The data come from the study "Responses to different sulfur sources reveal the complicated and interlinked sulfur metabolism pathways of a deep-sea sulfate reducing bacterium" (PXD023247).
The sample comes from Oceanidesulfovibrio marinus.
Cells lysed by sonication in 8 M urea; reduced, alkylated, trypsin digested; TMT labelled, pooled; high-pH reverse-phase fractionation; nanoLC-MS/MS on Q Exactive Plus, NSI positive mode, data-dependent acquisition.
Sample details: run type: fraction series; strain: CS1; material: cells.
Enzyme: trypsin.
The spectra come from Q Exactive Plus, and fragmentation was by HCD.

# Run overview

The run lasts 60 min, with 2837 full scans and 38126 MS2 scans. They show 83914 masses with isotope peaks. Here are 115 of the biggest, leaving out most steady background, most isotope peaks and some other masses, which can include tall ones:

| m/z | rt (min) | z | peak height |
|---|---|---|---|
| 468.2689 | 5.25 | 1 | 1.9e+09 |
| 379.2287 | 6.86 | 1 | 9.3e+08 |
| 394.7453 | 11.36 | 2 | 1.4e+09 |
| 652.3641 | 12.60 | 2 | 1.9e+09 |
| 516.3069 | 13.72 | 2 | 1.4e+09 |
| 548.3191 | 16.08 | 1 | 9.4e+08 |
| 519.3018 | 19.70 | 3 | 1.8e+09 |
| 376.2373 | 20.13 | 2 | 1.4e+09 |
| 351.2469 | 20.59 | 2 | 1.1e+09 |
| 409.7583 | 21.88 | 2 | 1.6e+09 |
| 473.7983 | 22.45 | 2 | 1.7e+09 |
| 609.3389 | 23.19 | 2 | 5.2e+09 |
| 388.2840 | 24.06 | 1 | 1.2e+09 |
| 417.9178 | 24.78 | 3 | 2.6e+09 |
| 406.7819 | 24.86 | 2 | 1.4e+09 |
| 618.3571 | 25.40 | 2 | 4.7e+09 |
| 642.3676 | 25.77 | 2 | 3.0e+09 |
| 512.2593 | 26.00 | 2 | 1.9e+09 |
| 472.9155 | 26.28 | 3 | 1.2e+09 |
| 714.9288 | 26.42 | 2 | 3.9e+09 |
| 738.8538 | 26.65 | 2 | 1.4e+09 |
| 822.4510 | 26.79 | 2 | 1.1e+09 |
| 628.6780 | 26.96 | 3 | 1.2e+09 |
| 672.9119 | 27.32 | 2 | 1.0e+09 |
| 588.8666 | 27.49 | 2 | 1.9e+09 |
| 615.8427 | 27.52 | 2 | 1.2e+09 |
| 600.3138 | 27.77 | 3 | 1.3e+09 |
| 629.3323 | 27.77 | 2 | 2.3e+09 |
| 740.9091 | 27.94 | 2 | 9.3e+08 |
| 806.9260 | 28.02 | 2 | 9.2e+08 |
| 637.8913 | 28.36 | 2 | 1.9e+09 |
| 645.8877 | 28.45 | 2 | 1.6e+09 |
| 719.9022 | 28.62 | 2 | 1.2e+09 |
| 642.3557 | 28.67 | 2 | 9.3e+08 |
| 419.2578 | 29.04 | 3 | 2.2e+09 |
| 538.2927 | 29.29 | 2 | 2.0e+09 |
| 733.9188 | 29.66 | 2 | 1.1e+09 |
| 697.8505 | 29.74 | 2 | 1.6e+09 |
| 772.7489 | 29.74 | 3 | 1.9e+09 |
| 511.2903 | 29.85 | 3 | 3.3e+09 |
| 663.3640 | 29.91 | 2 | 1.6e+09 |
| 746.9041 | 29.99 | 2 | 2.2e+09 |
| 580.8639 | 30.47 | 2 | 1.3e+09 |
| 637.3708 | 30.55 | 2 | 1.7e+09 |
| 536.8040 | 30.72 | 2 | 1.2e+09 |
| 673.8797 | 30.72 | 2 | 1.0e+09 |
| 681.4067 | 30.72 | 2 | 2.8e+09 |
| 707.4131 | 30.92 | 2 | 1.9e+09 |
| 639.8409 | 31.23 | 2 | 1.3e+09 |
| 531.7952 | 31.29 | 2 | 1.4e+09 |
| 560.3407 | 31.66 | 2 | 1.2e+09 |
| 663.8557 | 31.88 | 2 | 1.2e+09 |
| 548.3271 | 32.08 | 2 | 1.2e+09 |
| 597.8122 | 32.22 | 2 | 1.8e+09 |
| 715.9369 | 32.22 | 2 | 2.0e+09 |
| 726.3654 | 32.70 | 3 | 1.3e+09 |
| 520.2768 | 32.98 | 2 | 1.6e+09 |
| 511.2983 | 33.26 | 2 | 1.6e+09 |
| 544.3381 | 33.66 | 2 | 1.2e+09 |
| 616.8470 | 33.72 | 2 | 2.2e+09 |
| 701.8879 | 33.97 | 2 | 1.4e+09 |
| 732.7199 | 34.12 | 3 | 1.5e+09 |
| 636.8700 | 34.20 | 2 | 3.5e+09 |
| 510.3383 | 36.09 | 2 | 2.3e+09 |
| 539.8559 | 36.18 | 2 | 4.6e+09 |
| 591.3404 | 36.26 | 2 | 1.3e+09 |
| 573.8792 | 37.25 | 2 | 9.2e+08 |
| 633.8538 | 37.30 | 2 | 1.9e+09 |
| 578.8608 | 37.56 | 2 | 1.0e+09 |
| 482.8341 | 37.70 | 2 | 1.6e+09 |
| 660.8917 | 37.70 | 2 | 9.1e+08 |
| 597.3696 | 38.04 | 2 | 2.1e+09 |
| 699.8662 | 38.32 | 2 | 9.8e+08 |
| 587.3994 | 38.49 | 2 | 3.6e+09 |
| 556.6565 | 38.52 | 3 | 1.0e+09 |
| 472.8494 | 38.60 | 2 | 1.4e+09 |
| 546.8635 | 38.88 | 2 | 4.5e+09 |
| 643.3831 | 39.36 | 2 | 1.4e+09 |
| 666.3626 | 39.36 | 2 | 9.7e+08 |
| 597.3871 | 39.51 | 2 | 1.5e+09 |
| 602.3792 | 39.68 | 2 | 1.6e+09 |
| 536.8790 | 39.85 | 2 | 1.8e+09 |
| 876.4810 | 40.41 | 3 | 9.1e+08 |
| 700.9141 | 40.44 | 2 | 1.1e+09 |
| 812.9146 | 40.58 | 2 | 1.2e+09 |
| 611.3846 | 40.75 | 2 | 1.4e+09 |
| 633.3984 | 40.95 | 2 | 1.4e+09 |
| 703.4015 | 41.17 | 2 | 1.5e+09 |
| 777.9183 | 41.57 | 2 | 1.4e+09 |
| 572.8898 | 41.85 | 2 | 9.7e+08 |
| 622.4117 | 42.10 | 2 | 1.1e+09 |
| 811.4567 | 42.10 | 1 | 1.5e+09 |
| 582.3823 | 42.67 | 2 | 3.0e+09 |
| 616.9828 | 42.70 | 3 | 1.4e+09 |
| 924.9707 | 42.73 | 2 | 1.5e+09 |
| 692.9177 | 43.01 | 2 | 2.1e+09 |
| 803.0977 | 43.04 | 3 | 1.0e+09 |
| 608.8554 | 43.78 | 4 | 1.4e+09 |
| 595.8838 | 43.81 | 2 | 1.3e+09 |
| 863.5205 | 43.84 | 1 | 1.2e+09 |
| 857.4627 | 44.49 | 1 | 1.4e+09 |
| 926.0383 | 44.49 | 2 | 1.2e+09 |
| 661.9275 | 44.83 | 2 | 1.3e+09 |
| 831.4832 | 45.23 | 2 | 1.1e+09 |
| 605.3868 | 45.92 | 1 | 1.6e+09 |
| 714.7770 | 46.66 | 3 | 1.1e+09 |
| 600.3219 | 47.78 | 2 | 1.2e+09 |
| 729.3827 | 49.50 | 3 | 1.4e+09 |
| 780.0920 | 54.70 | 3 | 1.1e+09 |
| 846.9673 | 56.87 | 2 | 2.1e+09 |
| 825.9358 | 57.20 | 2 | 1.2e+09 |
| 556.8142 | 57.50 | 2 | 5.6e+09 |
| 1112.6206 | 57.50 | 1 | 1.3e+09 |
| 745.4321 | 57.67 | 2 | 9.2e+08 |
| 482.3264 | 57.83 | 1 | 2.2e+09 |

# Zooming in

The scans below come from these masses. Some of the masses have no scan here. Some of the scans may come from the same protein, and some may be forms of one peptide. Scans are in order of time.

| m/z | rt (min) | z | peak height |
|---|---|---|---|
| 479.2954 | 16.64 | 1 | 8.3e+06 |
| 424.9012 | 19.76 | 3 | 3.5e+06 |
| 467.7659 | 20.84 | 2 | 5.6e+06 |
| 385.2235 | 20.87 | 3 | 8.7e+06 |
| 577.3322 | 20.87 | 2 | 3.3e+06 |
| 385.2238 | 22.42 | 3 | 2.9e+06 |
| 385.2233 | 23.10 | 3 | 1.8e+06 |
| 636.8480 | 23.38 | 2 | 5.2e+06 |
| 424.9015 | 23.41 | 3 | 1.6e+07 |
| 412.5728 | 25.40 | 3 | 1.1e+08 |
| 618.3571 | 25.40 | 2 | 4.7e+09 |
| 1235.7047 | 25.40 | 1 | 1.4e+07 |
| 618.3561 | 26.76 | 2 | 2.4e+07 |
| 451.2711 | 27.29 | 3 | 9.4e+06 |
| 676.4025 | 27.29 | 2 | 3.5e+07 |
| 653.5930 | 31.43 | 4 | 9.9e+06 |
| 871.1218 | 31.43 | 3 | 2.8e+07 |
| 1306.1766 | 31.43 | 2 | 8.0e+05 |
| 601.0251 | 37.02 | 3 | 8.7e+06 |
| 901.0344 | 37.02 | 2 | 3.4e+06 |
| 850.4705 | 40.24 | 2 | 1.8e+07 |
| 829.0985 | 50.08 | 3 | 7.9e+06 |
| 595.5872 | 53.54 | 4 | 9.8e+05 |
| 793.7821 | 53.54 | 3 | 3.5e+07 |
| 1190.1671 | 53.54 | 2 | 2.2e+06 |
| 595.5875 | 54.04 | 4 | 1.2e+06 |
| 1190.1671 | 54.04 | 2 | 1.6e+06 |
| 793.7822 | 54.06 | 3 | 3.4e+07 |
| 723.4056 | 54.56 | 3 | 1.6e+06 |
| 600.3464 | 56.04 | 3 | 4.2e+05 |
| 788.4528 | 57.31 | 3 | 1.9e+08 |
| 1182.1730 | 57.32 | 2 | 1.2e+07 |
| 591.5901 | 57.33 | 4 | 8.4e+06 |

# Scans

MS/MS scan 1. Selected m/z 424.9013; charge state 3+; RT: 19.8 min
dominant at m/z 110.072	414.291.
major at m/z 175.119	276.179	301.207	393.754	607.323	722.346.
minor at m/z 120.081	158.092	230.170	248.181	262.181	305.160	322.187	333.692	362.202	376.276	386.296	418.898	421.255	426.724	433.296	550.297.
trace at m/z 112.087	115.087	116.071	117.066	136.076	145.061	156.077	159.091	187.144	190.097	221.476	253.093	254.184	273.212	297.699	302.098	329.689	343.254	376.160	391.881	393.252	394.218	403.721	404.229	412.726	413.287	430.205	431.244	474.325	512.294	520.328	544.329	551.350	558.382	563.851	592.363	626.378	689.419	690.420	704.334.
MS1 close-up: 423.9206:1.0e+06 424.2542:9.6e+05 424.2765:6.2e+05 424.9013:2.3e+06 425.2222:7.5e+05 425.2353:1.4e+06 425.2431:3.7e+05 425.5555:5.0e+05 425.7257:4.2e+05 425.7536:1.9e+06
ID: [+229.1629]-AIHN[+0.9840]GEVFR (confidence 99%)
Ion assignments: H immonium = 110.072; R-NH3 immonium = 112.087; F immonium = 120.081; y1-NH3 = 158.092; y1 = 175.119; cleaved tag = 230.170; internal HN[+0.9840] = 253.093; a1 = 273.212; b3(2+) = 276.179; b1 = 301.207; internal N[+0.9840]GE = 302.098; y2-NH3 = 305.160; y2 = 322.187; b4(2+) = 333.692; b5(2+) = 362.202; a2 = 386.296; y3-NH3 = 404.229; b2 = 414.291; parent-H2O(3+) = 418.898; y3 = 421.255; b6(2+) = 426.724; y7(2+) = 430.205; y4 = 550.297; b3 = 551.350; y5 = 607.323; y6-H2O = 704.334; y6 = 722.346

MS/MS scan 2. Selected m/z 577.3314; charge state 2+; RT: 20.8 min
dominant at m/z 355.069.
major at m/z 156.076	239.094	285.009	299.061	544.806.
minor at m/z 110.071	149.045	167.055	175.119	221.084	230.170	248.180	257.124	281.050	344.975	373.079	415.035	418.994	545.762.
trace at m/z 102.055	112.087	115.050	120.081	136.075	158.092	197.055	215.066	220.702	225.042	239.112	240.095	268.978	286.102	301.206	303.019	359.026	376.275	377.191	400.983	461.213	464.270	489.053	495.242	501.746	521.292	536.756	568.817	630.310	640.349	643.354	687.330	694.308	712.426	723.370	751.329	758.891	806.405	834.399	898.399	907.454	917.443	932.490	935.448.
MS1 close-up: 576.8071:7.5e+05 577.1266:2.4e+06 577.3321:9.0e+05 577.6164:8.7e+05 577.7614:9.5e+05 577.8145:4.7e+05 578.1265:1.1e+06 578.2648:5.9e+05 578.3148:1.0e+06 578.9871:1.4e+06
ID: [+229.1629]-AGYPVVYR (confidence 85%); else another sequence or form (confidence 15%)
Ion assignments: R-NH3 immonium = 112.087; Y immonium = 136.075; y1-NH3 = 158.092; y1 = 175.119; cleaved tag = 230.170; b1 = 301.206; b3 = 521.292; parent-NH3(2+) = 568.817

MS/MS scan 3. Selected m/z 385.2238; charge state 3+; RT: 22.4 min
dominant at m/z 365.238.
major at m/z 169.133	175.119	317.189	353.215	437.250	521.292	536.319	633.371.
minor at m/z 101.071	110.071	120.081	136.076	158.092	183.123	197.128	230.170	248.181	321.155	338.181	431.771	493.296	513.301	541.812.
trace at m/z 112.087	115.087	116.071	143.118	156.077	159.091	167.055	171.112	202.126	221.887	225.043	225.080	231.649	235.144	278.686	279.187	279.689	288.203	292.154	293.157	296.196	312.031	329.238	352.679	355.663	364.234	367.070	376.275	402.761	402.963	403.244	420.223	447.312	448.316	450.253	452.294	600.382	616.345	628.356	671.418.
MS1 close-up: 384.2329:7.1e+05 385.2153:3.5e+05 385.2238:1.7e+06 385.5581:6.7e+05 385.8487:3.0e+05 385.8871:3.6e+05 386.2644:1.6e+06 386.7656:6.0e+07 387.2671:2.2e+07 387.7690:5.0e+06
ID: [+229.1629]-AGYPVVYR (confidence 99%)
Ion assignments: R-NH3 immonium = 112.087; Y immonium = 136.076; y1-NH3 = 158.092; internal PV-CO = 169.133; y1 = 175.119; internal PV = 197.128; cleaved tag = 230.170; internal PVV = 296.196; y5(2+) = 317.189; y2-NH3 = 321.155; y2 = 338.181; y3-NH3 = 420.223; y3 = 437.250; a3 = 493.296; b3 = 521.292; y4 = 536.319; y5-NH3 = 616.345; y5 = 633.371

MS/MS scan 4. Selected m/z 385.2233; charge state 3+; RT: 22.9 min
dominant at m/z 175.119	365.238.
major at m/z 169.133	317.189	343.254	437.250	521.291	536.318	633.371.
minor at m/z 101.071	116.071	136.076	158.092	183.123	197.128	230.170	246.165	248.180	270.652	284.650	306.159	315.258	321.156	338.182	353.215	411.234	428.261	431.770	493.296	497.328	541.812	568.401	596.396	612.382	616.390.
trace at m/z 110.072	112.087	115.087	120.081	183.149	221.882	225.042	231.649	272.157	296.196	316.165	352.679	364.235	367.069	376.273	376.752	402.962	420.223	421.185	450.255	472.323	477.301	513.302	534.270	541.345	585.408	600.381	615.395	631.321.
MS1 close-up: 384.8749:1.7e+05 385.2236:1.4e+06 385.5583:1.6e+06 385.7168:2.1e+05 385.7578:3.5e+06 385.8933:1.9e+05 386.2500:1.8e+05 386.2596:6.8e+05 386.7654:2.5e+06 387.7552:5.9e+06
The same precursor as scan 3. Recurring here: that scan's b3, y1, y2, y3, y4, y5 and y5(2+).
ID: [+229.1629]-AGYPVVYR (confidence 98%)
Ion assignments: R-NH3 immonium = 112.087; Y immonium = 136.076; y1-NH3 = 158.092; y1 = 175.119; cleaved tag = 230.170; internal PVV = 296.196; y5(2+) = 317.189; y2-NH3 = 321.156; y2 = 338.182; y3-NH3 = 420.223; y3 = 437.250; a3 = 493.296; b3 = 521.291; y4 = 536.318; y5 = 633.371

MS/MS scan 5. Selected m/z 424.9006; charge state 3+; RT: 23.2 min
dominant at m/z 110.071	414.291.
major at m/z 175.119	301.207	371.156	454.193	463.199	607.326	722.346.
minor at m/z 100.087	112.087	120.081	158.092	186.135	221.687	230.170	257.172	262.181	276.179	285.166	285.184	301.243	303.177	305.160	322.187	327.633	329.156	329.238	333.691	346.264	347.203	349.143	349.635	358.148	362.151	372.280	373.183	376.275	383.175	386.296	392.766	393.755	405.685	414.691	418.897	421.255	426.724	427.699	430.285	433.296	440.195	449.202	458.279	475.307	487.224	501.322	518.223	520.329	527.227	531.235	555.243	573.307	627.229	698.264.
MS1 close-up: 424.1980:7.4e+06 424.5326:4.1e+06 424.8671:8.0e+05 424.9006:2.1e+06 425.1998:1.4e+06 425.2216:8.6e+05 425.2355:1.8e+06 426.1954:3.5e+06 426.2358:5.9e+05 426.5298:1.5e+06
Same precursor as scan 1, but 3 min later. Shared peaks include scan 1's b2, b3(2+), b4(2+), b6(2+), y1, y2, y3 and y6.
ID: [+229.1629]-AIHN[+0.9840]GEVFR (confidence 99%)
Ion assignments: H immonium = 110.071; R-NH3 immonium = 112.087; F immonium = 120.081; y1-NH3 = 158.092; y1 = 175.119; cleaved tag = 230.170; b3(2+) = 276.179; b1 = 301.207; y2-NH3 = 305.160; y2 = 322.187; b4(2+) = 333.691; a2 = 386.296; b2 = 414.291; parent-H2O(3+) = 418.897; y3 = 421.255; b6(2+) = 426.724; y6 = 722.346

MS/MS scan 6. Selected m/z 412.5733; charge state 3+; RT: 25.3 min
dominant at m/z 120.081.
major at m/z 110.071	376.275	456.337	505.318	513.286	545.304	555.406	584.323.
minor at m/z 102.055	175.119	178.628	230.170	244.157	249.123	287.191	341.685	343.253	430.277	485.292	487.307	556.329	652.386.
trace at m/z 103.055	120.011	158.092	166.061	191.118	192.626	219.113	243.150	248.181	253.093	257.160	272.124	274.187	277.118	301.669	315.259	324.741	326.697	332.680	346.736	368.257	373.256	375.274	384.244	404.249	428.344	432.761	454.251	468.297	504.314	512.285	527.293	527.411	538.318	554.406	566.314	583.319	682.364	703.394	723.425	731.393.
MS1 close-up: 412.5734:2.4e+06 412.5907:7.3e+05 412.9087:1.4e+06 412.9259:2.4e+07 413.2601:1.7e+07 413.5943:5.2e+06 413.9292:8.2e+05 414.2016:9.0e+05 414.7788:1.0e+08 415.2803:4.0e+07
ID: [+229.1629]-GPEAFEK[+229.1629] (confidence 99%)
Ion assignments: E immonium = 102.055; F immonium = 120.081; internal AF-CO = 191.118; internal AF = 219.113; cleaved tag = 230.170; y2-H2O(2+) = 244.157; internal FE-CO = 249.123; internal FE = 277.118; b1 = 287.191; y3(2+) = 326.697; y1 = 376.275; b2 = 384.244; a3 = 485.292; y2-H2O = 487.307; y2 = 505.318; b3 = 513.286; a4 = 556.329; b4-H2O = 566.314; b4 = 584.323; y3 = 652.386; a5 = 703.394; y4 = 723.425; b5 = 731.393

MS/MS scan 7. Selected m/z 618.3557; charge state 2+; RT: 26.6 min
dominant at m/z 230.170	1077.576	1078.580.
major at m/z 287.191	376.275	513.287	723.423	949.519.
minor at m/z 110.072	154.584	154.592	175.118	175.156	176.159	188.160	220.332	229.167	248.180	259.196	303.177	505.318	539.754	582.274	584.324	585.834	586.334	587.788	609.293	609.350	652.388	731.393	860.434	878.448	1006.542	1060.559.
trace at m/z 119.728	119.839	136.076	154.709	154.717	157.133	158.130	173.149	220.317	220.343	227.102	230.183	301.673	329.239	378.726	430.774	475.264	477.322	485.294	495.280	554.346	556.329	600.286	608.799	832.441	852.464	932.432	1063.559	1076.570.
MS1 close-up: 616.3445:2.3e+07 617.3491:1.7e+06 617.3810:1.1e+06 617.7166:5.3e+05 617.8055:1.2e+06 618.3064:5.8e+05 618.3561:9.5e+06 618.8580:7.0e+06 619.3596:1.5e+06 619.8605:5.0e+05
The same neutral mass as scan 6, in a different charge state. Recurring here: scan 6's b1, b3, b4, b5, y1, y2, y3 and y4.
ID: [+229.1629]-GPEAFEK[+229.1629] (confidence 99%)
Ion assignments: cleaved tag = 230.170; a1 = 259.196; b1 = 287.191; y1 = 376.275; y6(2+) = 475.264; a3 = 485.294; b3-H2O = 495.280; y2 = 505.318; b3 = 513.287; a4 = 556.329; b4 = 584.324; parent-H2O(2+) = 609.350; y3 = 652.388; y4 = 723.423; b5 = 731.393; a6 = 832.441; y5 = 852.464; b6 = 860.434; y6 = 949.519

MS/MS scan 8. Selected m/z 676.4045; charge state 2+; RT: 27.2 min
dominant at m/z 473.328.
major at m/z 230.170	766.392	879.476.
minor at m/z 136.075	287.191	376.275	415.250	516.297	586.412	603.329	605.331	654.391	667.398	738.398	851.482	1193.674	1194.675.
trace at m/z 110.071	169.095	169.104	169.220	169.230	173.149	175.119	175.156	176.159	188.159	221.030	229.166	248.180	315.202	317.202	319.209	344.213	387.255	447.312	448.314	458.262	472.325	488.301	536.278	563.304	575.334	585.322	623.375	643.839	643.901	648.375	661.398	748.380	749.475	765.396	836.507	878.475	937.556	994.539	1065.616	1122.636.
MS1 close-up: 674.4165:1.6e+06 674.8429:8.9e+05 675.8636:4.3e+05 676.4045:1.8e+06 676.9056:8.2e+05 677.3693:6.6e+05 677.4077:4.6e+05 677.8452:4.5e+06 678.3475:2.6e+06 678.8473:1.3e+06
ID: [+229.1629]-GGATSYIPK[+229.1629] (confidence 99%)
Ion assignments: Y immonium = 136.075; cleaved tag = 230.170; b1 = 287.191; b2 = 344.213; y1 = 376.275; a3 = 387.255; b3 = 415.250; y2 = 473.328; a4 = 488.301; b4 = 516.297; a5 = 575.334; b5-H2O = 585.322; y3 = 586.412; b5 = 603.329; parent-H2O(2+) = 667.398; a6 = 738.398; b6-H2O = 748.380; y4 = 749.475; b6 = 766.392; y5 = 836.507; a7 = 851.482; b7 = 879.476; y6 = 937.556; y8 = 1065.616

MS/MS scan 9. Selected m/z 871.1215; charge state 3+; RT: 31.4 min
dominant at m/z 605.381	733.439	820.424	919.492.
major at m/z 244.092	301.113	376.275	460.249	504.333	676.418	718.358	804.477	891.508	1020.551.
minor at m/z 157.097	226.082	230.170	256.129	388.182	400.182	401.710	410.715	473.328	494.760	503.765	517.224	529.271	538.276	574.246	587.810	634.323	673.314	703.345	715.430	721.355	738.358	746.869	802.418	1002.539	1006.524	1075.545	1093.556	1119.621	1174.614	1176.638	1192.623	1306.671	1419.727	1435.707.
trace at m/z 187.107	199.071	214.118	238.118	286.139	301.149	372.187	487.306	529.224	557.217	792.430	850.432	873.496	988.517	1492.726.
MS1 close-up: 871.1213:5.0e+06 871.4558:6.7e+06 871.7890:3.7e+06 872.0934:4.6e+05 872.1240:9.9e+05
ID: [+229.1629]-SSTESVVSSVNEGVESAGATQK[+229.1629] (confidence 99%)
Ion assignments: internal GV = 157.097; internal SV = 187.107; internal VN = 214.118; internal NE-H2O = 226.082; cleaved tag = 230.170; internal NE = 244.092; internal EGV = 286.139; internal NEG = 301.113; internal SVN = 301.149; y1 = 376.275; internal SSVN = 388.182; internal VNEG = 400.182; y2-NH3 = 487.306; y2 = 504.333; y3 = 605.381; b4 = 634.323; y4 = 676.418; b5-H2O = 703.345; y5-H2O = 715.430; b5 = 721.355; y5 = 733.439; a6 = 792.430; b6-H2O = 802.418; y6 = 804.477; b6 = 820.424; y7-H2O = 873.496; y7 = 891.508; b7 = 919.492; b8-H2O = 988.517; y8-H2O = 1002.539; b8 = 1006.524; y8 = 1020.551; b9-H2O = 1075.545; b9 = 1093.556; y9 = 1119.621; b10-H2O = 1174.614; y10 = 1176.638; b10 = 1192.623; b11 = 1306.671; y12 = 1419.727; b12 = 1435.707; b13 = 1492.726

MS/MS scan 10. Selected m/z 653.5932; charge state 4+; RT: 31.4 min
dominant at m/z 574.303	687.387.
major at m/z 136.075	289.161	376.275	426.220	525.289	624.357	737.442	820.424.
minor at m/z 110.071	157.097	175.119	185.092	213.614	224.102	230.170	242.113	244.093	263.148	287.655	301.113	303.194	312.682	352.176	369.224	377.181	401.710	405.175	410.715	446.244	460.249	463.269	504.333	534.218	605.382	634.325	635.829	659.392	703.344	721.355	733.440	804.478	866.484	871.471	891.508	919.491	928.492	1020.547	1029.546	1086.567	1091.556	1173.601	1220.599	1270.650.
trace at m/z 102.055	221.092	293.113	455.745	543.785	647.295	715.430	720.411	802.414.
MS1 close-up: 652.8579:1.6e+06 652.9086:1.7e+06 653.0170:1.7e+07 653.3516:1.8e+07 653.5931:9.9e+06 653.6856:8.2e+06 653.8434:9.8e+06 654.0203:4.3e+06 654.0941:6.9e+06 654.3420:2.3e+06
The same neutral mass as scan 9, in a different charge state and at about the same time. Shared peaks include scan 9's b7, y1, y2, y3, y5, y6, y7 and y8.
ID: [+229.1629]-SSTESVVSSVNEGVESAGATQK[+229.1629] (confidence 99%)
Ion assignments: E immonium = 102.055; cleaved tag = 230.170; internal NEG = 301.113; y3(2+) = 303.194; y1 = 376.275; y2 = 504.333; y3 = 605.382; b4 = 634.325; y4-NH3 = 659.392; b5-H2O = 703.344; y5-H2O = 715.430; b5 = 721.355; y5 = 733.440; b6-H2O = 802.414; y6 = 804.478; b6 = 820.424; y7 = 891.508; b7 = 919.491; y8 = 1020.547
Another precursor seems to contribute: [+229.1629]-SEQIPSGYEIVVHGGR, charge 3, m/z 653.02; its peaks: y1 = 175.119; y3 = 289.161; y4 = 426.220; b2 = 446.244; y5 = 525.289; b3 = 574.303; y6 = 624.357; b4 = 687.387; y7 = 737.442; y8 = 866.484; b6 = 871.471; b7 = 928.492; y9 = 1029.546; y10 = 1086.567; b8 = 1091.556; y11 = 1173.601; b9 = 1220.599; y12 = 1270.650

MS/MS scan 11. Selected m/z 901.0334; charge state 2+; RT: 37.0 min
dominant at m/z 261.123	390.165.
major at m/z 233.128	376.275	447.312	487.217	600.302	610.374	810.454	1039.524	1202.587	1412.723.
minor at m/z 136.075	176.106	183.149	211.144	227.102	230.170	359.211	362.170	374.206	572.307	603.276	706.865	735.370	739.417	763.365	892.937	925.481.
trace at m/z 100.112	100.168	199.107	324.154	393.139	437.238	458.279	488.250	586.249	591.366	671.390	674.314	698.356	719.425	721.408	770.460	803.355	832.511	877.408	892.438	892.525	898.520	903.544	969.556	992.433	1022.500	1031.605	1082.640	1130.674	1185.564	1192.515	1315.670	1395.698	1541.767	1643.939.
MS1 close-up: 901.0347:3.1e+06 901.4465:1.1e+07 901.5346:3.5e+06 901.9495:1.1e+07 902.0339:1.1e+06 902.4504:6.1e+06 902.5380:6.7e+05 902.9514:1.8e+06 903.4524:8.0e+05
ID: [+229.1629]-EVGGVVQAIQGSAK[+229.1629] (confidence 90%)
Ion assignments: cleaved tag = 230.170; b1 = 359.211; y1 = 376.275; y2 = 447.312; b2 = 458.279; y4 = 591.366; b5 = 671.390; y5 = 719.425; b6 = 770.460; y6 = 832.511; parent-NH3(2+) = 892.525; b7 = 898.520; y7 = 903.544; b8 = 969.556; y8 = 1031.605; b9 = 1082.640; y9 = 1130.674

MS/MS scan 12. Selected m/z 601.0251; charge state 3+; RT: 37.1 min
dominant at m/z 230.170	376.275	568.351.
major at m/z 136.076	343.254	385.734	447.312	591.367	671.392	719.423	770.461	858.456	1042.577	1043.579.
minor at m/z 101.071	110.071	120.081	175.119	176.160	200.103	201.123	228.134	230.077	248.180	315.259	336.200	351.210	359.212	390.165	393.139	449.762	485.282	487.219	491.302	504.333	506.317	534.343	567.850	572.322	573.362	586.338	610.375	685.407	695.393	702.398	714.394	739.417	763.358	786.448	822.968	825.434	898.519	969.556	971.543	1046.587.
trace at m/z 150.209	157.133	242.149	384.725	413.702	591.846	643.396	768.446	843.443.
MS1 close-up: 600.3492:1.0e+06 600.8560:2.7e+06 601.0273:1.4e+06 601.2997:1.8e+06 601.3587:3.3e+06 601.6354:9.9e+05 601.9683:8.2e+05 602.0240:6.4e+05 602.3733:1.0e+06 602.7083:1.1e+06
Same neutral mass as scan 11, at another charge and at about the same time. The peaks in common include scan 11's b5, b6, b7, b8, y1, y2, y4 and y5.
ID: [+229.1629]-EVGGVVQAIQGSAK[+229.1629] (confidence 99%)
Ion assignments: Q immonium = 101.071; cleaved tag = 230.170; y5-H2O(2+) = 351.210; b1 = 359.212; y1 = 376.275; y2 = 447.312; y3 = 534.343; b4 = 572.322; y4 = 591.367; a5 = 643.396; b5 = 671.392; y5-NH3 = 702.398; y5 = 719.423; b6 = 770.461; b7 = 898.519; b8 = 969.556

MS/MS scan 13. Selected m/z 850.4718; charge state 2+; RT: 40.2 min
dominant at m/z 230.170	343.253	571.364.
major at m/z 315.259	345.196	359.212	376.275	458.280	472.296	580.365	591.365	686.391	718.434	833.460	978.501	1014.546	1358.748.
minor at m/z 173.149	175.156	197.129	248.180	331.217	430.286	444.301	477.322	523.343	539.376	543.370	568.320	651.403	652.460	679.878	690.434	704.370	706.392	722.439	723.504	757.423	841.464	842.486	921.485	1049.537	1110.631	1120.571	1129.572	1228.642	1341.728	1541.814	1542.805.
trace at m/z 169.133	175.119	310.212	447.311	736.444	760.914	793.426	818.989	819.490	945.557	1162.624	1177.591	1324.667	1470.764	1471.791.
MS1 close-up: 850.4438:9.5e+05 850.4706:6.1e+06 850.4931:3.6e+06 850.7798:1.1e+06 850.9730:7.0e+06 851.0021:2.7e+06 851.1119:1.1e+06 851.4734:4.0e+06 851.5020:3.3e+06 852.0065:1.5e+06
ID: [+229.1629]-EIVDYQ[+0.9840]AAGFK[+229.1629] (confidence 95%)
Ion assignments: cleaved tag = 230.170; a1 = 331.217; b1 = 359.212; y1 = 376.275; a2 = 444.301; b2 = 472.296; y2 = 523.343; a3 = 543.370; b3 = 571.364; y3 = 580.365; y4 = 651.403; b4 = 686.391; y5 = 722.439; parent-H2O(2+) = 841.464; b6 = 978.501; y7 = 1014.546; b7 = 1049.537; b8 = 1120.571; y8 = 1129.572; b9 = 1177.591; y9 = 1228.642; b10 = 1324.667; y10 = 1341.728

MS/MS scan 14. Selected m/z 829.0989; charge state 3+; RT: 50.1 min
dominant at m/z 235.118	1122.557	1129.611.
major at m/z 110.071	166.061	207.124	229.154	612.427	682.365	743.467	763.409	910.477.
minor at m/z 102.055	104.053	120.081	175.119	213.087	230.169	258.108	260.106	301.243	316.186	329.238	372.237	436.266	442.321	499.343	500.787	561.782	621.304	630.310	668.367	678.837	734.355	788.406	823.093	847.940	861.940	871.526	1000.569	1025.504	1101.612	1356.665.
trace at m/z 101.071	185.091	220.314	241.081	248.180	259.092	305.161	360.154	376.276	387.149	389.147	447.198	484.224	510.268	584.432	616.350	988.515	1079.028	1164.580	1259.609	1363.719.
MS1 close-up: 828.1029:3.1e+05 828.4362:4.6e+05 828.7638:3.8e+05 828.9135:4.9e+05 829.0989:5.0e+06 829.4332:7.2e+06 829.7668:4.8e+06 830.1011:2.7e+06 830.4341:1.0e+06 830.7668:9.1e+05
ID: [+229.1629]-VLGIMQEEPHPDFPGVSTFR (confidence 99%)
Ion assignments: Q immonium = 101.071; E immonium = 102.055; M immonium = 104.053; H immonium = 110.071; F immonium = 120.081; y1 = 175.119; internal PD-CO = 185.091; internal PH-CO = 207.124; internal PD = 213.087; cleaved tag = 230.169; internal PH = 235.118; internal EE-H2O = 241.081; internal QE = 258.108; internal EE = 259.092; internal MQ = 260.106; a1 = 301.243; y2-NH3 = 305.161; b1 = 329.238; internal PDF = 360.154; internal QEE = 387.149; internal MQE = 389.147; b2 = 442.321; internal PHPD = 447.198; b3 = 499.343; y4 = 510.268; y10(2+) = 561.782; a4 = 584.432; b4 = 612.427; y11-H2O(2+) = 621.304; y11(2+) = 630.310; y12(2+) = 678.837; b10(2+) = 682.365; y13-H2O(2+) = 734.355; b5 = 743.467; y7 = 763.409; b12(2+) = 788.406; parent-H2O(3+) = 823.093; b13(2+) = 861.940; b6 = 871.526; y8 = 910.477; b16(2+) = 988.515; b7 = 1000.569; y9 = 1025.504; y19(2+) = 1079.028; a8 = 1101.612; y10 = 1122.557; b8 = 1129.611; y11 = 1259.609; y12 = 1356.665; b10 = 1363.719

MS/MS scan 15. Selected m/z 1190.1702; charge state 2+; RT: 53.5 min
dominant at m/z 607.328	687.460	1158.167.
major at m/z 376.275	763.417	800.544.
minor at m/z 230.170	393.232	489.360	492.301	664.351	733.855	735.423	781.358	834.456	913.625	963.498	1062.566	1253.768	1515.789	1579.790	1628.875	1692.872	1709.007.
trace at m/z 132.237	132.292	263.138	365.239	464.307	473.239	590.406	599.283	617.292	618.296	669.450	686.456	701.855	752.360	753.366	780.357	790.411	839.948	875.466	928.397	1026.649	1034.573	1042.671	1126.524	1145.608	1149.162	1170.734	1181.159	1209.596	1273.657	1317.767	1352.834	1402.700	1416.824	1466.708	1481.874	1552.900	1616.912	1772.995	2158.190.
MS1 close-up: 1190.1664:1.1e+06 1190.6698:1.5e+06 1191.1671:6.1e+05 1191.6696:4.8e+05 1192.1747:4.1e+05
ID: [+229.1629]-YVDGVAEVM[+15.9949]QEILPTLK[+229.1629] (confidence 99%)
Ion assignments: cleaved tag = 230.170; a1 = 365.239; y1 = 376.275; b1 = 393.232; a2 = 464.307; y2 = 489.360; b2 = 492.301; y3 = 590.406; b3 = 607.328; b4 = 664.351; y4-H2O = 669.450; y4 = 687.460; a5 = 735.423; b5 = 763.417; y5 = 800.544; b6 = 834.456; y6 = 913.625; b7 = 963.498; a8 = 1034.573; y7 = 1042.671; b8 = 1062.566; b9-CH4SO = 1145.608; parent-CH4SO(2+) = 1158.167; y8 = 1170.734; parent-H2O(2+) = 1181.159; b9 = 1209.596; y9-CH4SO = 1253.768; b10-CH4SO = 1273.657; y9 = 1317.767; y10-CH4SO = 1352.834; b11-CH4SO = 1402.700; y10 = 1416.824; b11 = 1466.708; y11-CH4SO = 1481.874; b12-CH4SO = 1515.789; b12 = 1579.790; y12 = 1616.912; b13-CH4SO = 1628.875; b13 = 1692.872; y14-CH4SO = 1709.007; y14 = 1772.995

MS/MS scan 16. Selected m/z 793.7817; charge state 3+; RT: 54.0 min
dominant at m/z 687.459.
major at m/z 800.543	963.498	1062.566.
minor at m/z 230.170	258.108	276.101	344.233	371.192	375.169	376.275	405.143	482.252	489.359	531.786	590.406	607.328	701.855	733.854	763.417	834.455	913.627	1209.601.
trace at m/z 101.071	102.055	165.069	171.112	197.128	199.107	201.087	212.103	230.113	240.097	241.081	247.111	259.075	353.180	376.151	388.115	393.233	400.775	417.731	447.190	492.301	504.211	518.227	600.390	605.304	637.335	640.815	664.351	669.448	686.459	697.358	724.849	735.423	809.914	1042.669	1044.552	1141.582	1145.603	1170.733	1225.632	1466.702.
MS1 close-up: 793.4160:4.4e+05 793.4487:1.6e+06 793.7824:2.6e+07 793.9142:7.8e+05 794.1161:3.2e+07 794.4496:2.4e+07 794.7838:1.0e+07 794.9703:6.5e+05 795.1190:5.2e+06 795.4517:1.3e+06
Same neutral mass as scan 15, at another charge. Recurring here: scan 15's y1, y2, y3, y4, y5, y6, y7 and y8.
ID: [+229.1629]-YVDGVAEVM[+15.9949]QEILPTLK[+229.1629] (confidence 99%)
Ion assignments: Q immonium = 101.071; E immonium = 102.055; internal VA = 171.112; internal PT = 199.107; internal AE = 201.087; internal QE-CO = 230.113; cleaved tag = 230.170; internal QE-H2O = 240.097; internal VM[+15.9949] = 247.111; internal QE = 258.108; internal M[+15.9949]Q = 276.101; y4(2+) = 344.233; internal QEI-H2O = 353.180; internal QEI = 371.192; internal VM[+15.9949]Q = 375.169; internal EVM[+15.9949] = 376.151; y1 = 376.275; b1 = 393.233; y5(2+) = 400.775; internal M[+15.9949]QE = 405.143; internal AEVM[+15.9949] = 447.190; y2 = 489.359; b2 = 492.301; internal EVM[+15.9949]Q = 504.211; internal M[+15.9949]QEI = 518.227; y3 = 590.406; b3 = 607.328; b4 = 664.351; y4-H2O = 669.448; y4 = 687.459; a5 = 735.423; b5 = 763.417; y5 = 800.543; b6 = 834.455; y6 = 913.627; b7 = 963.498; y7 = 1042.669; b8-H2O = 1044.552; b8 = 1062.566; b9-CH4SO = 1145.603; y8 = 1170.733; b9 = 1209.601; b11 = 1466.702

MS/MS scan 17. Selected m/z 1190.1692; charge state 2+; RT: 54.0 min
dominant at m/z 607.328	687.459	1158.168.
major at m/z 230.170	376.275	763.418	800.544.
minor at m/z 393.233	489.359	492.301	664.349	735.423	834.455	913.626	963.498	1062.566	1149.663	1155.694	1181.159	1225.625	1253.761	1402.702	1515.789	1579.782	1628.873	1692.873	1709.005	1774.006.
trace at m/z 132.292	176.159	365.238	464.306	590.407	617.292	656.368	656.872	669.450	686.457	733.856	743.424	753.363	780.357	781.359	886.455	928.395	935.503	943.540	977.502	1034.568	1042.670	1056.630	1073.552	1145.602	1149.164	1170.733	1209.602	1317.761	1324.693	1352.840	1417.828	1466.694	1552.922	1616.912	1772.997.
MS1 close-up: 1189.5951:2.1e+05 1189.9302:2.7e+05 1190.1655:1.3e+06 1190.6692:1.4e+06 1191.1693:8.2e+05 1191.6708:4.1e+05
Same neutral mass as scan 16, at another charge and at about the same time. Shared peaks include that scan's y1, y2, y3, y4, y5, y6, y7 and y8.
ID: [+229.1629]-YVDGVAEVM[+15.9949]QEILPTLK[+229.1629] (confidence 99%)
Ion assignments: cleaved tag = 230.170; a1 = 365.238; y1 = 376.275; b1 = 393.233; a2 = 464.306; y2 = 489.359; b2 = 492.301; y3 = 590.407; b3 = 607.328; b4 = 664.349; y4-H2O = 669.450; y4 = 687.459; a5 = 735.423; b5 = 763.418; y5 = 800.544; b6 = 834.455; y6 = 913.626; a7 = 935.503; b7 = 963.498; a8 = 1034.568; y7 = 1042.670; b8 = 1062.566; b9-CH4SO = 1145.602; parent-CH4SO(2+) = 1158.168; y8 = 1170.733; parent-H2O(2+) = 1181.159; b9 = 1209.602; y9-CH4SO = 1253.761; y9 = 1317.761; y10-CH4SO = 1352.840; b11-CH4SO = 1402.702; b11 = 1466.694; b12-CH4SO = 1515.789; y12-CH4SO = 1552.922; b12 = 1579.782; y12 = 1616.912; b13-CH4SO = 1628.873; b13 = 1692.873; y14-CH4SO = 1709.005; y14 = 1772.997; y14+i = 1774.006

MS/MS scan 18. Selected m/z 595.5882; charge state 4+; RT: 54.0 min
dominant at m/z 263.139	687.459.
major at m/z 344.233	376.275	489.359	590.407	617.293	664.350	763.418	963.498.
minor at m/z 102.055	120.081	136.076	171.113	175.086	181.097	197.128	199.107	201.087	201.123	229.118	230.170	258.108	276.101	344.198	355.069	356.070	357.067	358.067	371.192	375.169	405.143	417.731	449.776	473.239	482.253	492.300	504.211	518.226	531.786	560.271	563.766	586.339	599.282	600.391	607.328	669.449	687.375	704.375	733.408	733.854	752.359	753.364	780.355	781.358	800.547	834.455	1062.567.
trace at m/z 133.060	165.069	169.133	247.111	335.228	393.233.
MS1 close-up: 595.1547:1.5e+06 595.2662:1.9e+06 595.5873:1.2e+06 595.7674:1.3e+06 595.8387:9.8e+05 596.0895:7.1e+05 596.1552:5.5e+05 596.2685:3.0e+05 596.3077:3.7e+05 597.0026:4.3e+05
The same neutral mass as scan 17, at another charge and at about the same time. Recurring here: that scan's b6, b7, b8, y1, y2, y3, y4 and y5.
ID: [+229.1629]-YVDGVAEVM[+15.9949]QEILPTLK[+229.1629] (confidence 99%)
Ion assignments: E immonium = 102.055; Y immonium = 136.076; internal VA = 171.113; internal PT-H2O = 181.097; internal PT = 199.107; internal AE = 201.087; internal EV-CO = 201.123; internal EV = 229.118; cleaved tag = 230.170; internal VM[+15.9949] = 247.111; internal QE = 258.108; internal M[+15.9949]Q = 276.101; y4-H2O(2+) = 335.228; y4(2+) = 344.233; internal QEI = 371.192; internal VM[+15.9949]Q = 375.169; y1 = 376.275; b1 = 393.233; internal M[+15.9949]QE = 405.143; y2 = 489.359; b2 = 492.300; internal EVM[+15.9949]Q = 504.211; internal M[+15.9949]QEI = 518.226; y3 = 590.407; b3 = 607.328; b4 = 664.350; y4-H2O = 669.449; y4 = 687.459; b5 = 763.418; y5 = 800.547; b6 = 834.455; b7 = 963.498; b8 = 1062.567

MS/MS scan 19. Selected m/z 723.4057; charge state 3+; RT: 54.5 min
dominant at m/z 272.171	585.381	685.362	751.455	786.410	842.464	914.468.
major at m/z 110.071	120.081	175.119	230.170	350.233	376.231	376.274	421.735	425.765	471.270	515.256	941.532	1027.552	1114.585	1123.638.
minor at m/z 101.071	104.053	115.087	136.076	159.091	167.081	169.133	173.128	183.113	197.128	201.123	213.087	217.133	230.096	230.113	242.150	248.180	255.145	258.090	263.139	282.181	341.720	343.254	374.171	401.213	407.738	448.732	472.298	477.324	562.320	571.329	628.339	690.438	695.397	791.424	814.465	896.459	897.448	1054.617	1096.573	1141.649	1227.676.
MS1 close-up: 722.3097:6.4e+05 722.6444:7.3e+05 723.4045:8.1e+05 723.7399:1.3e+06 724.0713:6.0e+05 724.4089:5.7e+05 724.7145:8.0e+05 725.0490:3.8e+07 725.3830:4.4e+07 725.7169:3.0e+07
ID: [+229.1629]-IELPC[+57.0215]VLSIQTGINEPR (confidence 99%)
Ion assignments: Q immonium = 101.071; internal LS-CO = 173.128; y1 = 175.119; internal LS-H2O = 183.113; internal LS = 201.123; internal PC[+57.0215]-CO = 230.096; internal QT = 230.113; cleaved tag = 230.170; internal IQ = 242.150; y2-NH3 = 255.145; internal PC[+57.0215] = 258.090; y2 = 272.171; b1 = 343.254; y3 = 401.213; y8-H2O(2+) = 448.732; b2 = 472.298; y4 = 515.256; b3 = 585.381; y5 = 628.339; y6 = 685.362; y7 = 786.410; a5 = 814.465; b5 = 842.464; y8-H2O = 896.459; y8-NH3 = 897.448; y8 = 914.468; b6 = 941.532; y9 = 1027.552; b7 = 1054.617; y10-H2O = 1096.573; y10 = 1114.585; b8-H2O = 1123.638; b8 = 1141.649; y11 = 1227.676

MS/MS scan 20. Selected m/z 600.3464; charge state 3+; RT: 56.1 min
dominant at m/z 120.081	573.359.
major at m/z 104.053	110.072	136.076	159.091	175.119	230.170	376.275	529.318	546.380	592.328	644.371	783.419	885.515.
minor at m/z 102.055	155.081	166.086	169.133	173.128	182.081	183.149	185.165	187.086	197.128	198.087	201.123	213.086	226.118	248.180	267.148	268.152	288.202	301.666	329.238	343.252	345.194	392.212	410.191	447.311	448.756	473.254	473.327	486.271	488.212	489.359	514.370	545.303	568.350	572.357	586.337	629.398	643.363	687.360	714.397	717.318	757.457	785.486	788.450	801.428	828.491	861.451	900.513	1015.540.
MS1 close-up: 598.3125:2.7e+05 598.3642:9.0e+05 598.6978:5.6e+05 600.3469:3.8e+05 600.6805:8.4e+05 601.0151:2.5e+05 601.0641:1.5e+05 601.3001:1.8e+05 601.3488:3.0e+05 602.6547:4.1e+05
ID: [+229.1629]-AGDLGASLGALVQEIR (confidence 99%)
Ion assignments: E immonium = 102.055; y1 = 175.119; cleaved tag = 230.170; y2 = 288.202; b3 = 473.254; y4 = 545.303; b4 = 586.337; b5 = 643.363; y5 = 644.371; b6 = 714.397; y6 = 757.457; b7-H2O = 783.419; b7 = 801.428; y7 = 828.491; y8 = 885.515

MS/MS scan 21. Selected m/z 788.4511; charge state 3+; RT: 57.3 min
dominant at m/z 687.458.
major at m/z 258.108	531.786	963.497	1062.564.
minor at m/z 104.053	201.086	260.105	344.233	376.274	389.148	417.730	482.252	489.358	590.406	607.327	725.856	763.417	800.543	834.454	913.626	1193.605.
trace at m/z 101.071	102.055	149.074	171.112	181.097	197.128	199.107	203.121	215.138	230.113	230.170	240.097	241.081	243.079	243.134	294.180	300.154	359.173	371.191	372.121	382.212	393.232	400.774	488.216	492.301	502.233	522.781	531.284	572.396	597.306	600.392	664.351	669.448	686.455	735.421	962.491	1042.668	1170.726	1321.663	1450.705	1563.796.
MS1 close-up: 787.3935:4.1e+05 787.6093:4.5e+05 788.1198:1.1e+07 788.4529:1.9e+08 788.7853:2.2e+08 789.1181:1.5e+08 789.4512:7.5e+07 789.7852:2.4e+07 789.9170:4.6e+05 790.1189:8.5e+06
Relative to scan 16, this peptide measures about 15.99 Da lighter. Recurring here: scan 16's y3, y4, y4(2+), y5, y5(2+), y6, y7 and y8. Moved by the same mass: scan 16's b9 to 1193.605, b11 to 1450.705.
ID: [+229.1629]-YVDGVAEVMQEILPTLK[+229.1629] (confidence 99%)
Ion assignments: Q immonium = 101.071; E immonium = 102.055; M immonium = 104.053; internal VA = 171.112; internal PT-H2O = 181.097; internal TL-H2O = 197.128; internal PT = 199.107; internal AE = 201.086; internal TL = 215.138; internal QE-CO = 230.113; cleaved tag = 230.170; internal QE-H2O = 240.097; internal EI = 243.134; internal QE = 258.108; internal MQ = 260.105; internal VAE = 300.154; y4(2+) = 344.233; internal VMQ = 359.173; internal QEI = 371.191; y1 = 376.274; internal MQE = 389.148; b1 = 393.232; y5(2+) = 400.774; internal EVMQ = 488.216; y2 = 489.358; b2 = 492.301; internal MQEI = 502.233; y3-H2O = 572.396; y3 = 590.406; b3 = 607.327; b4 = 664.351; y4-H2O = 669.448; y4 = 687.458; a5 = 735.421; b5 = 763.417; y5 = 800.543; b6 = 834.454; y6 = 913.626; b7 = 963.497; y7 = 1042.668; b8 = 1062.564; y8 = 1170.726; b9 = 1193.605; b10 = 1321.663; b11 = 1450.705; b12 = 1563.796

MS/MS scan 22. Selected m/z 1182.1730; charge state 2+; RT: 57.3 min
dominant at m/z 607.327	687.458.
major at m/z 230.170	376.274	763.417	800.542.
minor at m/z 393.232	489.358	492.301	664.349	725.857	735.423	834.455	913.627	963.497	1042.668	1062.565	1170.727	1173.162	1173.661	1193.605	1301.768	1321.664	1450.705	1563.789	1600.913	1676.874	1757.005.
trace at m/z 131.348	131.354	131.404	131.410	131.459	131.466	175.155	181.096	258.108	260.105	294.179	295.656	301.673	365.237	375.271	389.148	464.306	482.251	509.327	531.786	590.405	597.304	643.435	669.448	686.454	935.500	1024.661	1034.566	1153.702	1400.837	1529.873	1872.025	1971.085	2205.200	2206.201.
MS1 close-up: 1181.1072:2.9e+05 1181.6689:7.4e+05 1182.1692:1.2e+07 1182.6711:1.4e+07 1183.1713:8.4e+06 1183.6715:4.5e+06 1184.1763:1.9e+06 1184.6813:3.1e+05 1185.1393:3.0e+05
The same neutral mass as scan 21, in a different charge state and at about the same time. The peaks in common include scan 21's y1, y2, y3, y4, y5, y6, y7 and y8.
ID: [+229.1629]-YVDGVAEVMQEILPTLK[+229.1629] (confidence 99%)
Ion assignments: cleaved tag = 230.170; internal QE = 258.108; internal MQ = 260.105; a1 = 365.237; y1 = 376.274; internal MQE = 389.148; b1 = 393.232; a2 = 464.306; y2 = 489.358; b2 = 492.301; y3 = 590.405; b3 = 607.327; b4 = 664.349; y4-H2O = 669.448; y4 = 687.458; a5 = 735.423; b5 = 763.417; y5 = 800.542; b6 = 834.455; y6 = 913.627; a7 = 935.500; b7 = 963.497; y7-H2O = 1024.661; a8 = 1034.566; y7 = 1042.668; b8 = 1062.565; y8-NH3 = 1153.702; y8 = 1170.727; parent-H2O(2+) = 1173.162; parent-NH3(2+) = 1173.661; b9 = 1193.605; y9 = 1301.768; b10 = 1321.664; y10 = 1400.837; b11 = 1450.705; y11 = 1529.873; b12 = 1563.789; y12 = 1600.913; b13 = 1676.874; y14 = 1757.005; y15 = 1872.025; y16 = 1971.085

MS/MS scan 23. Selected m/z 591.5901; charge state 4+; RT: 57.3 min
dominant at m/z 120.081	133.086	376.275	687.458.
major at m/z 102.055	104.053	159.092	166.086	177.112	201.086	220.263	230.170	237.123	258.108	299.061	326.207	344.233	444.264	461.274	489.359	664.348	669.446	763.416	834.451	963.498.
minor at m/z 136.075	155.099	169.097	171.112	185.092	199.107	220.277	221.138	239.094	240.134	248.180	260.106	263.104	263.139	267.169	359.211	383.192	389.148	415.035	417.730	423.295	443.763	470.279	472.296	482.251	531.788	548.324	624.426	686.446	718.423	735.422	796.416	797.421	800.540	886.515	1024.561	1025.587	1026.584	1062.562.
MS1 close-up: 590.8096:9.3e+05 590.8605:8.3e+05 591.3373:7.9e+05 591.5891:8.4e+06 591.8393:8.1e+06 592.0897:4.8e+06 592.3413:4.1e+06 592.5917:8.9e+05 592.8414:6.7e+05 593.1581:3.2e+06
The same neutral mass as scan 22, in a different charge state and at about the same time. Recurring here: that scan's b5, b6, b7, b8, y1, y2, y4 and y5.
ID: [+229.1629]-YVDGVAEVMQEILPTLK[+229.1629] (confidence 99%)
Ion assignments: E immonium = 102.055; M immonium = 104.053; Y immonium = 136.075; cleaved tag = 230.170; y4(2+) = 344.233; y1 = 376.275; internal MQE = 389.148; y2 = 489.359; b4 = 664.348; y4-H2O = 669.446; y4 = 687.458; a5 = 735.422; b5 = 763.416; y5 = 800.540; b6 = 834.451; b7 = 963.498; b8 = 1062.562

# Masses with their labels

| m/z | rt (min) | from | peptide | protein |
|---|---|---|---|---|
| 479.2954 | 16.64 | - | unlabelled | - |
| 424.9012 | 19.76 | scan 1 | [+229.1629]-AIHN[+0.9840]GEVFR | Chemotaxis protein (A0A6P1ZG52) |
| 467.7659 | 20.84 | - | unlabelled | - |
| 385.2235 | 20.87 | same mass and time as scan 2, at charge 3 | [+229.1629]-AGYPVVYR | Tripartite tricarboxylate transporter substrate binding protein (A0A6P1ZQS4) |
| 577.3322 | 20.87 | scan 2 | [+229.1629]-AGYPVVYR | Tripartite tricarboxylate transporter substrate binding protein (A0A6P1ZQS4) |
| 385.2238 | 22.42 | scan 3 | [+229.1629]-AGYPVVYR | Tripartite tricarboxylate transporter substrate binding protein (A0A6P1ZQS4) |
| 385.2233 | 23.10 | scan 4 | [+229.1629]-AGYPVVYR | Tripartite tricarboxylate transporter substrate binding protein (A0A6P1ZQS4) |
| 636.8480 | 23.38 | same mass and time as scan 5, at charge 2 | [+229.1629]-AIHN[+0.9840]GEVFR | Chemotaxis protein (A0A6P1ZG52) |
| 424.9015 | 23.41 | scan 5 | [+229.1629]-AIHN[+0.9840]GEVFR | Chemotaxis protein (A0A6P1ZG52) |
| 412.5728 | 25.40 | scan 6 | [+229.1629]-GPEAFEK[+229.1629] | Tripartite tricarboxylate transporter substrate binding protein (A0A6P1ZQS4) |
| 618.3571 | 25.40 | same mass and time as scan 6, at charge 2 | [+229.1629]-GPEAFEK[+229.1629] | Tripartite tricarboxylate transporter substrate binding protein (A0A6P1ZQS4) |
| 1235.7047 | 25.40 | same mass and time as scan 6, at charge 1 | [+229.1629]-GPEAFEK[+229.1629] | Tripartite tricarboxylate transporter substrate binding protein (A0A6P1ZQS4) |
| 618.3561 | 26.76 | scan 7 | [+229.1629]-GPEAFEK[+229.1629] | Tripartite tricarboxylate transporter substrate binding protein (A0A6P1ZQS4) |
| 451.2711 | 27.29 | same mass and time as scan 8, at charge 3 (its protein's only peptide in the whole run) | [+229.1629]-GGATSYIPK[+229.1629] | Response regulator (A0A6P1ZPW9) (rests on one peptide) |
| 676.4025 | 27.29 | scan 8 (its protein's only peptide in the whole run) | [+229.1629]-GGATSYIPK[+229.1629] | Response regulator (A0A6P1ZPW9) (rests on one peptide) |
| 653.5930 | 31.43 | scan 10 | [+229.1629]-SSTESVVSSVNEGVESAGATQK[+229.1629] | Chemotaxis protein (A0A6P1ZG52) |
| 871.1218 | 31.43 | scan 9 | [+229.1629]-SSTESVVSSVNEGVESAGATQK[+229.1629] | Chemotaxis protein (A0A6P1ZG52) |
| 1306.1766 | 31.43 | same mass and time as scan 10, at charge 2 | [+229.1629]-SSTESVVSSVNEGVESAGATQK[+229.1629] | Chemotaxis protein (A0A6P1ZG52) |
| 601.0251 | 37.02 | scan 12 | [+229.1629]-EVGGVVQAIQGSAK[+229.1629] | Chemotaxis protein (A0A6P1ZG52) |
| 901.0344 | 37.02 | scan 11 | [+229.1629]-EVGGVVQAIQGSAK[+229.1629] | Chemotaxis protein (A0A6P1ZG52) |
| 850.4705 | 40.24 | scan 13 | [+229.1629]-EIVDYQ[+0.9840]AAGFK[+229.1629] | Tripartite tricarboxylate transporter substrate binding protein (A0A6P1ZQS4) |
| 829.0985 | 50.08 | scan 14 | [+229.1629]-VLGIMQEEPHPDFPGVSTFR | Tripartite tricarboxylate transporter substrate binding protein (A0A6P1ZQS4) |
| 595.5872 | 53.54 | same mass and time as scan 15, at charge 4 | [+229.1629]-YVDGVAEVM[+15.9949]QEILPTLK[+229.1629] | Tripartite tricarboxylate transporter substrate binding protein (A0A6P1ZQS4) |
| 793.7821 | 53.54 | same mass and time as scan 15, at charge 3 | [+229.1629]-YVDGVAEVM[+15.9949]QEILPTLK[+229.1629] | Tripartite tricarboxylate transporter substrate binding protein (A0A6P1ZQS4) |
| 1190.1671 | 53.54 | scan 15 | [+229.1629]-YVDGVAEVM[+15.9949]QEILPTLK[+229.1629] | Tripartite tricarboxylate transporter substrate binding protein (A0A6P1ZQS4) |
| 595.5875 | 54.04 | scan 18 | [+229.1629]-YVDGVAEVM[+15.9949]QEILPTLK[+229.1629] | Tripartite tricarboxylate transporter substrate binding protein (A0A6P1ZQS4) |
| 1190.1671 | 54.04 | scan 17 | [+229.1629]-YVDGVAEVM[+15.9949]QEILPTLK[+229.1629] | Tripartite tricarboxylate transporter substrate binding protein (A0A6P1ZQS4) |
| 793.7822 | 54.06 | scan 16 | [+229.1629]-YVDGVAEVM[+15.9949]QEILPTLK[+229.1629] | Tripartite tricarboxylate transporter substrate binding protein (A0A6P1ZQS4) |
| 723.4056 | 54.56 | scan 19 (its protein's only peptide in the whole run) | [+229.1629]-IELPC[+57.0215]VLSIQTGINEPR | Electron transfer flavoprotein subunit beta (A0A6P1ZKR4) (rests on one peptide) |
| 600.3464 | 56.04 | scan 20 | [+229.1629]-AGDLGASLGALVQEIR | Chemotaxis protein (A0A6P1ZG52) |
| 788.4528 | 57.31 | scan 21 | [+229.1629]-YVDGVAEVMQEILPTLK[+229.1629] | Tripartite tricarboxylate transporter substrate binding protein (A0A6P1ZQS4) |
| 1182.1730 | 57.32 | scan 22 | [+229.1629]-YVDGVAEVMQEILPTLK[+229.1629] | Tripartite tricarboxylate transporter substrate binding protein (A0A6P1ZQS4) |
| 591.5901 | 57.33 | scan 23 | [+229.1629]-YVDGVAEVMQEILPTLK[+229.1629] | Tripartite tricarboxylate transporter substrate binding protein (A0A6P1ZQS4) |

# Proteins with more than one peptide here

- Scans 1, 5, 9, 10, 11, 12 and 20: 4 peptides of Chemotaxis protein (DQK91_16940, A0A6P1ZG52). These scans cover residues 85-100, 168-176, 400-413 and 417-438 of its 524 residues.
- Scans 2, 3, 4, 6, 7, 13, 14, 15, 16, 17, 18, 21, 22 and 23: 5 peptides of Tripartite tricarboxylate transporter substrate binding protein (DQK91_02585, A0A6P1ZQS4). These scans cover residues 217-236, 259-269 and 284-315 of its 316 residues.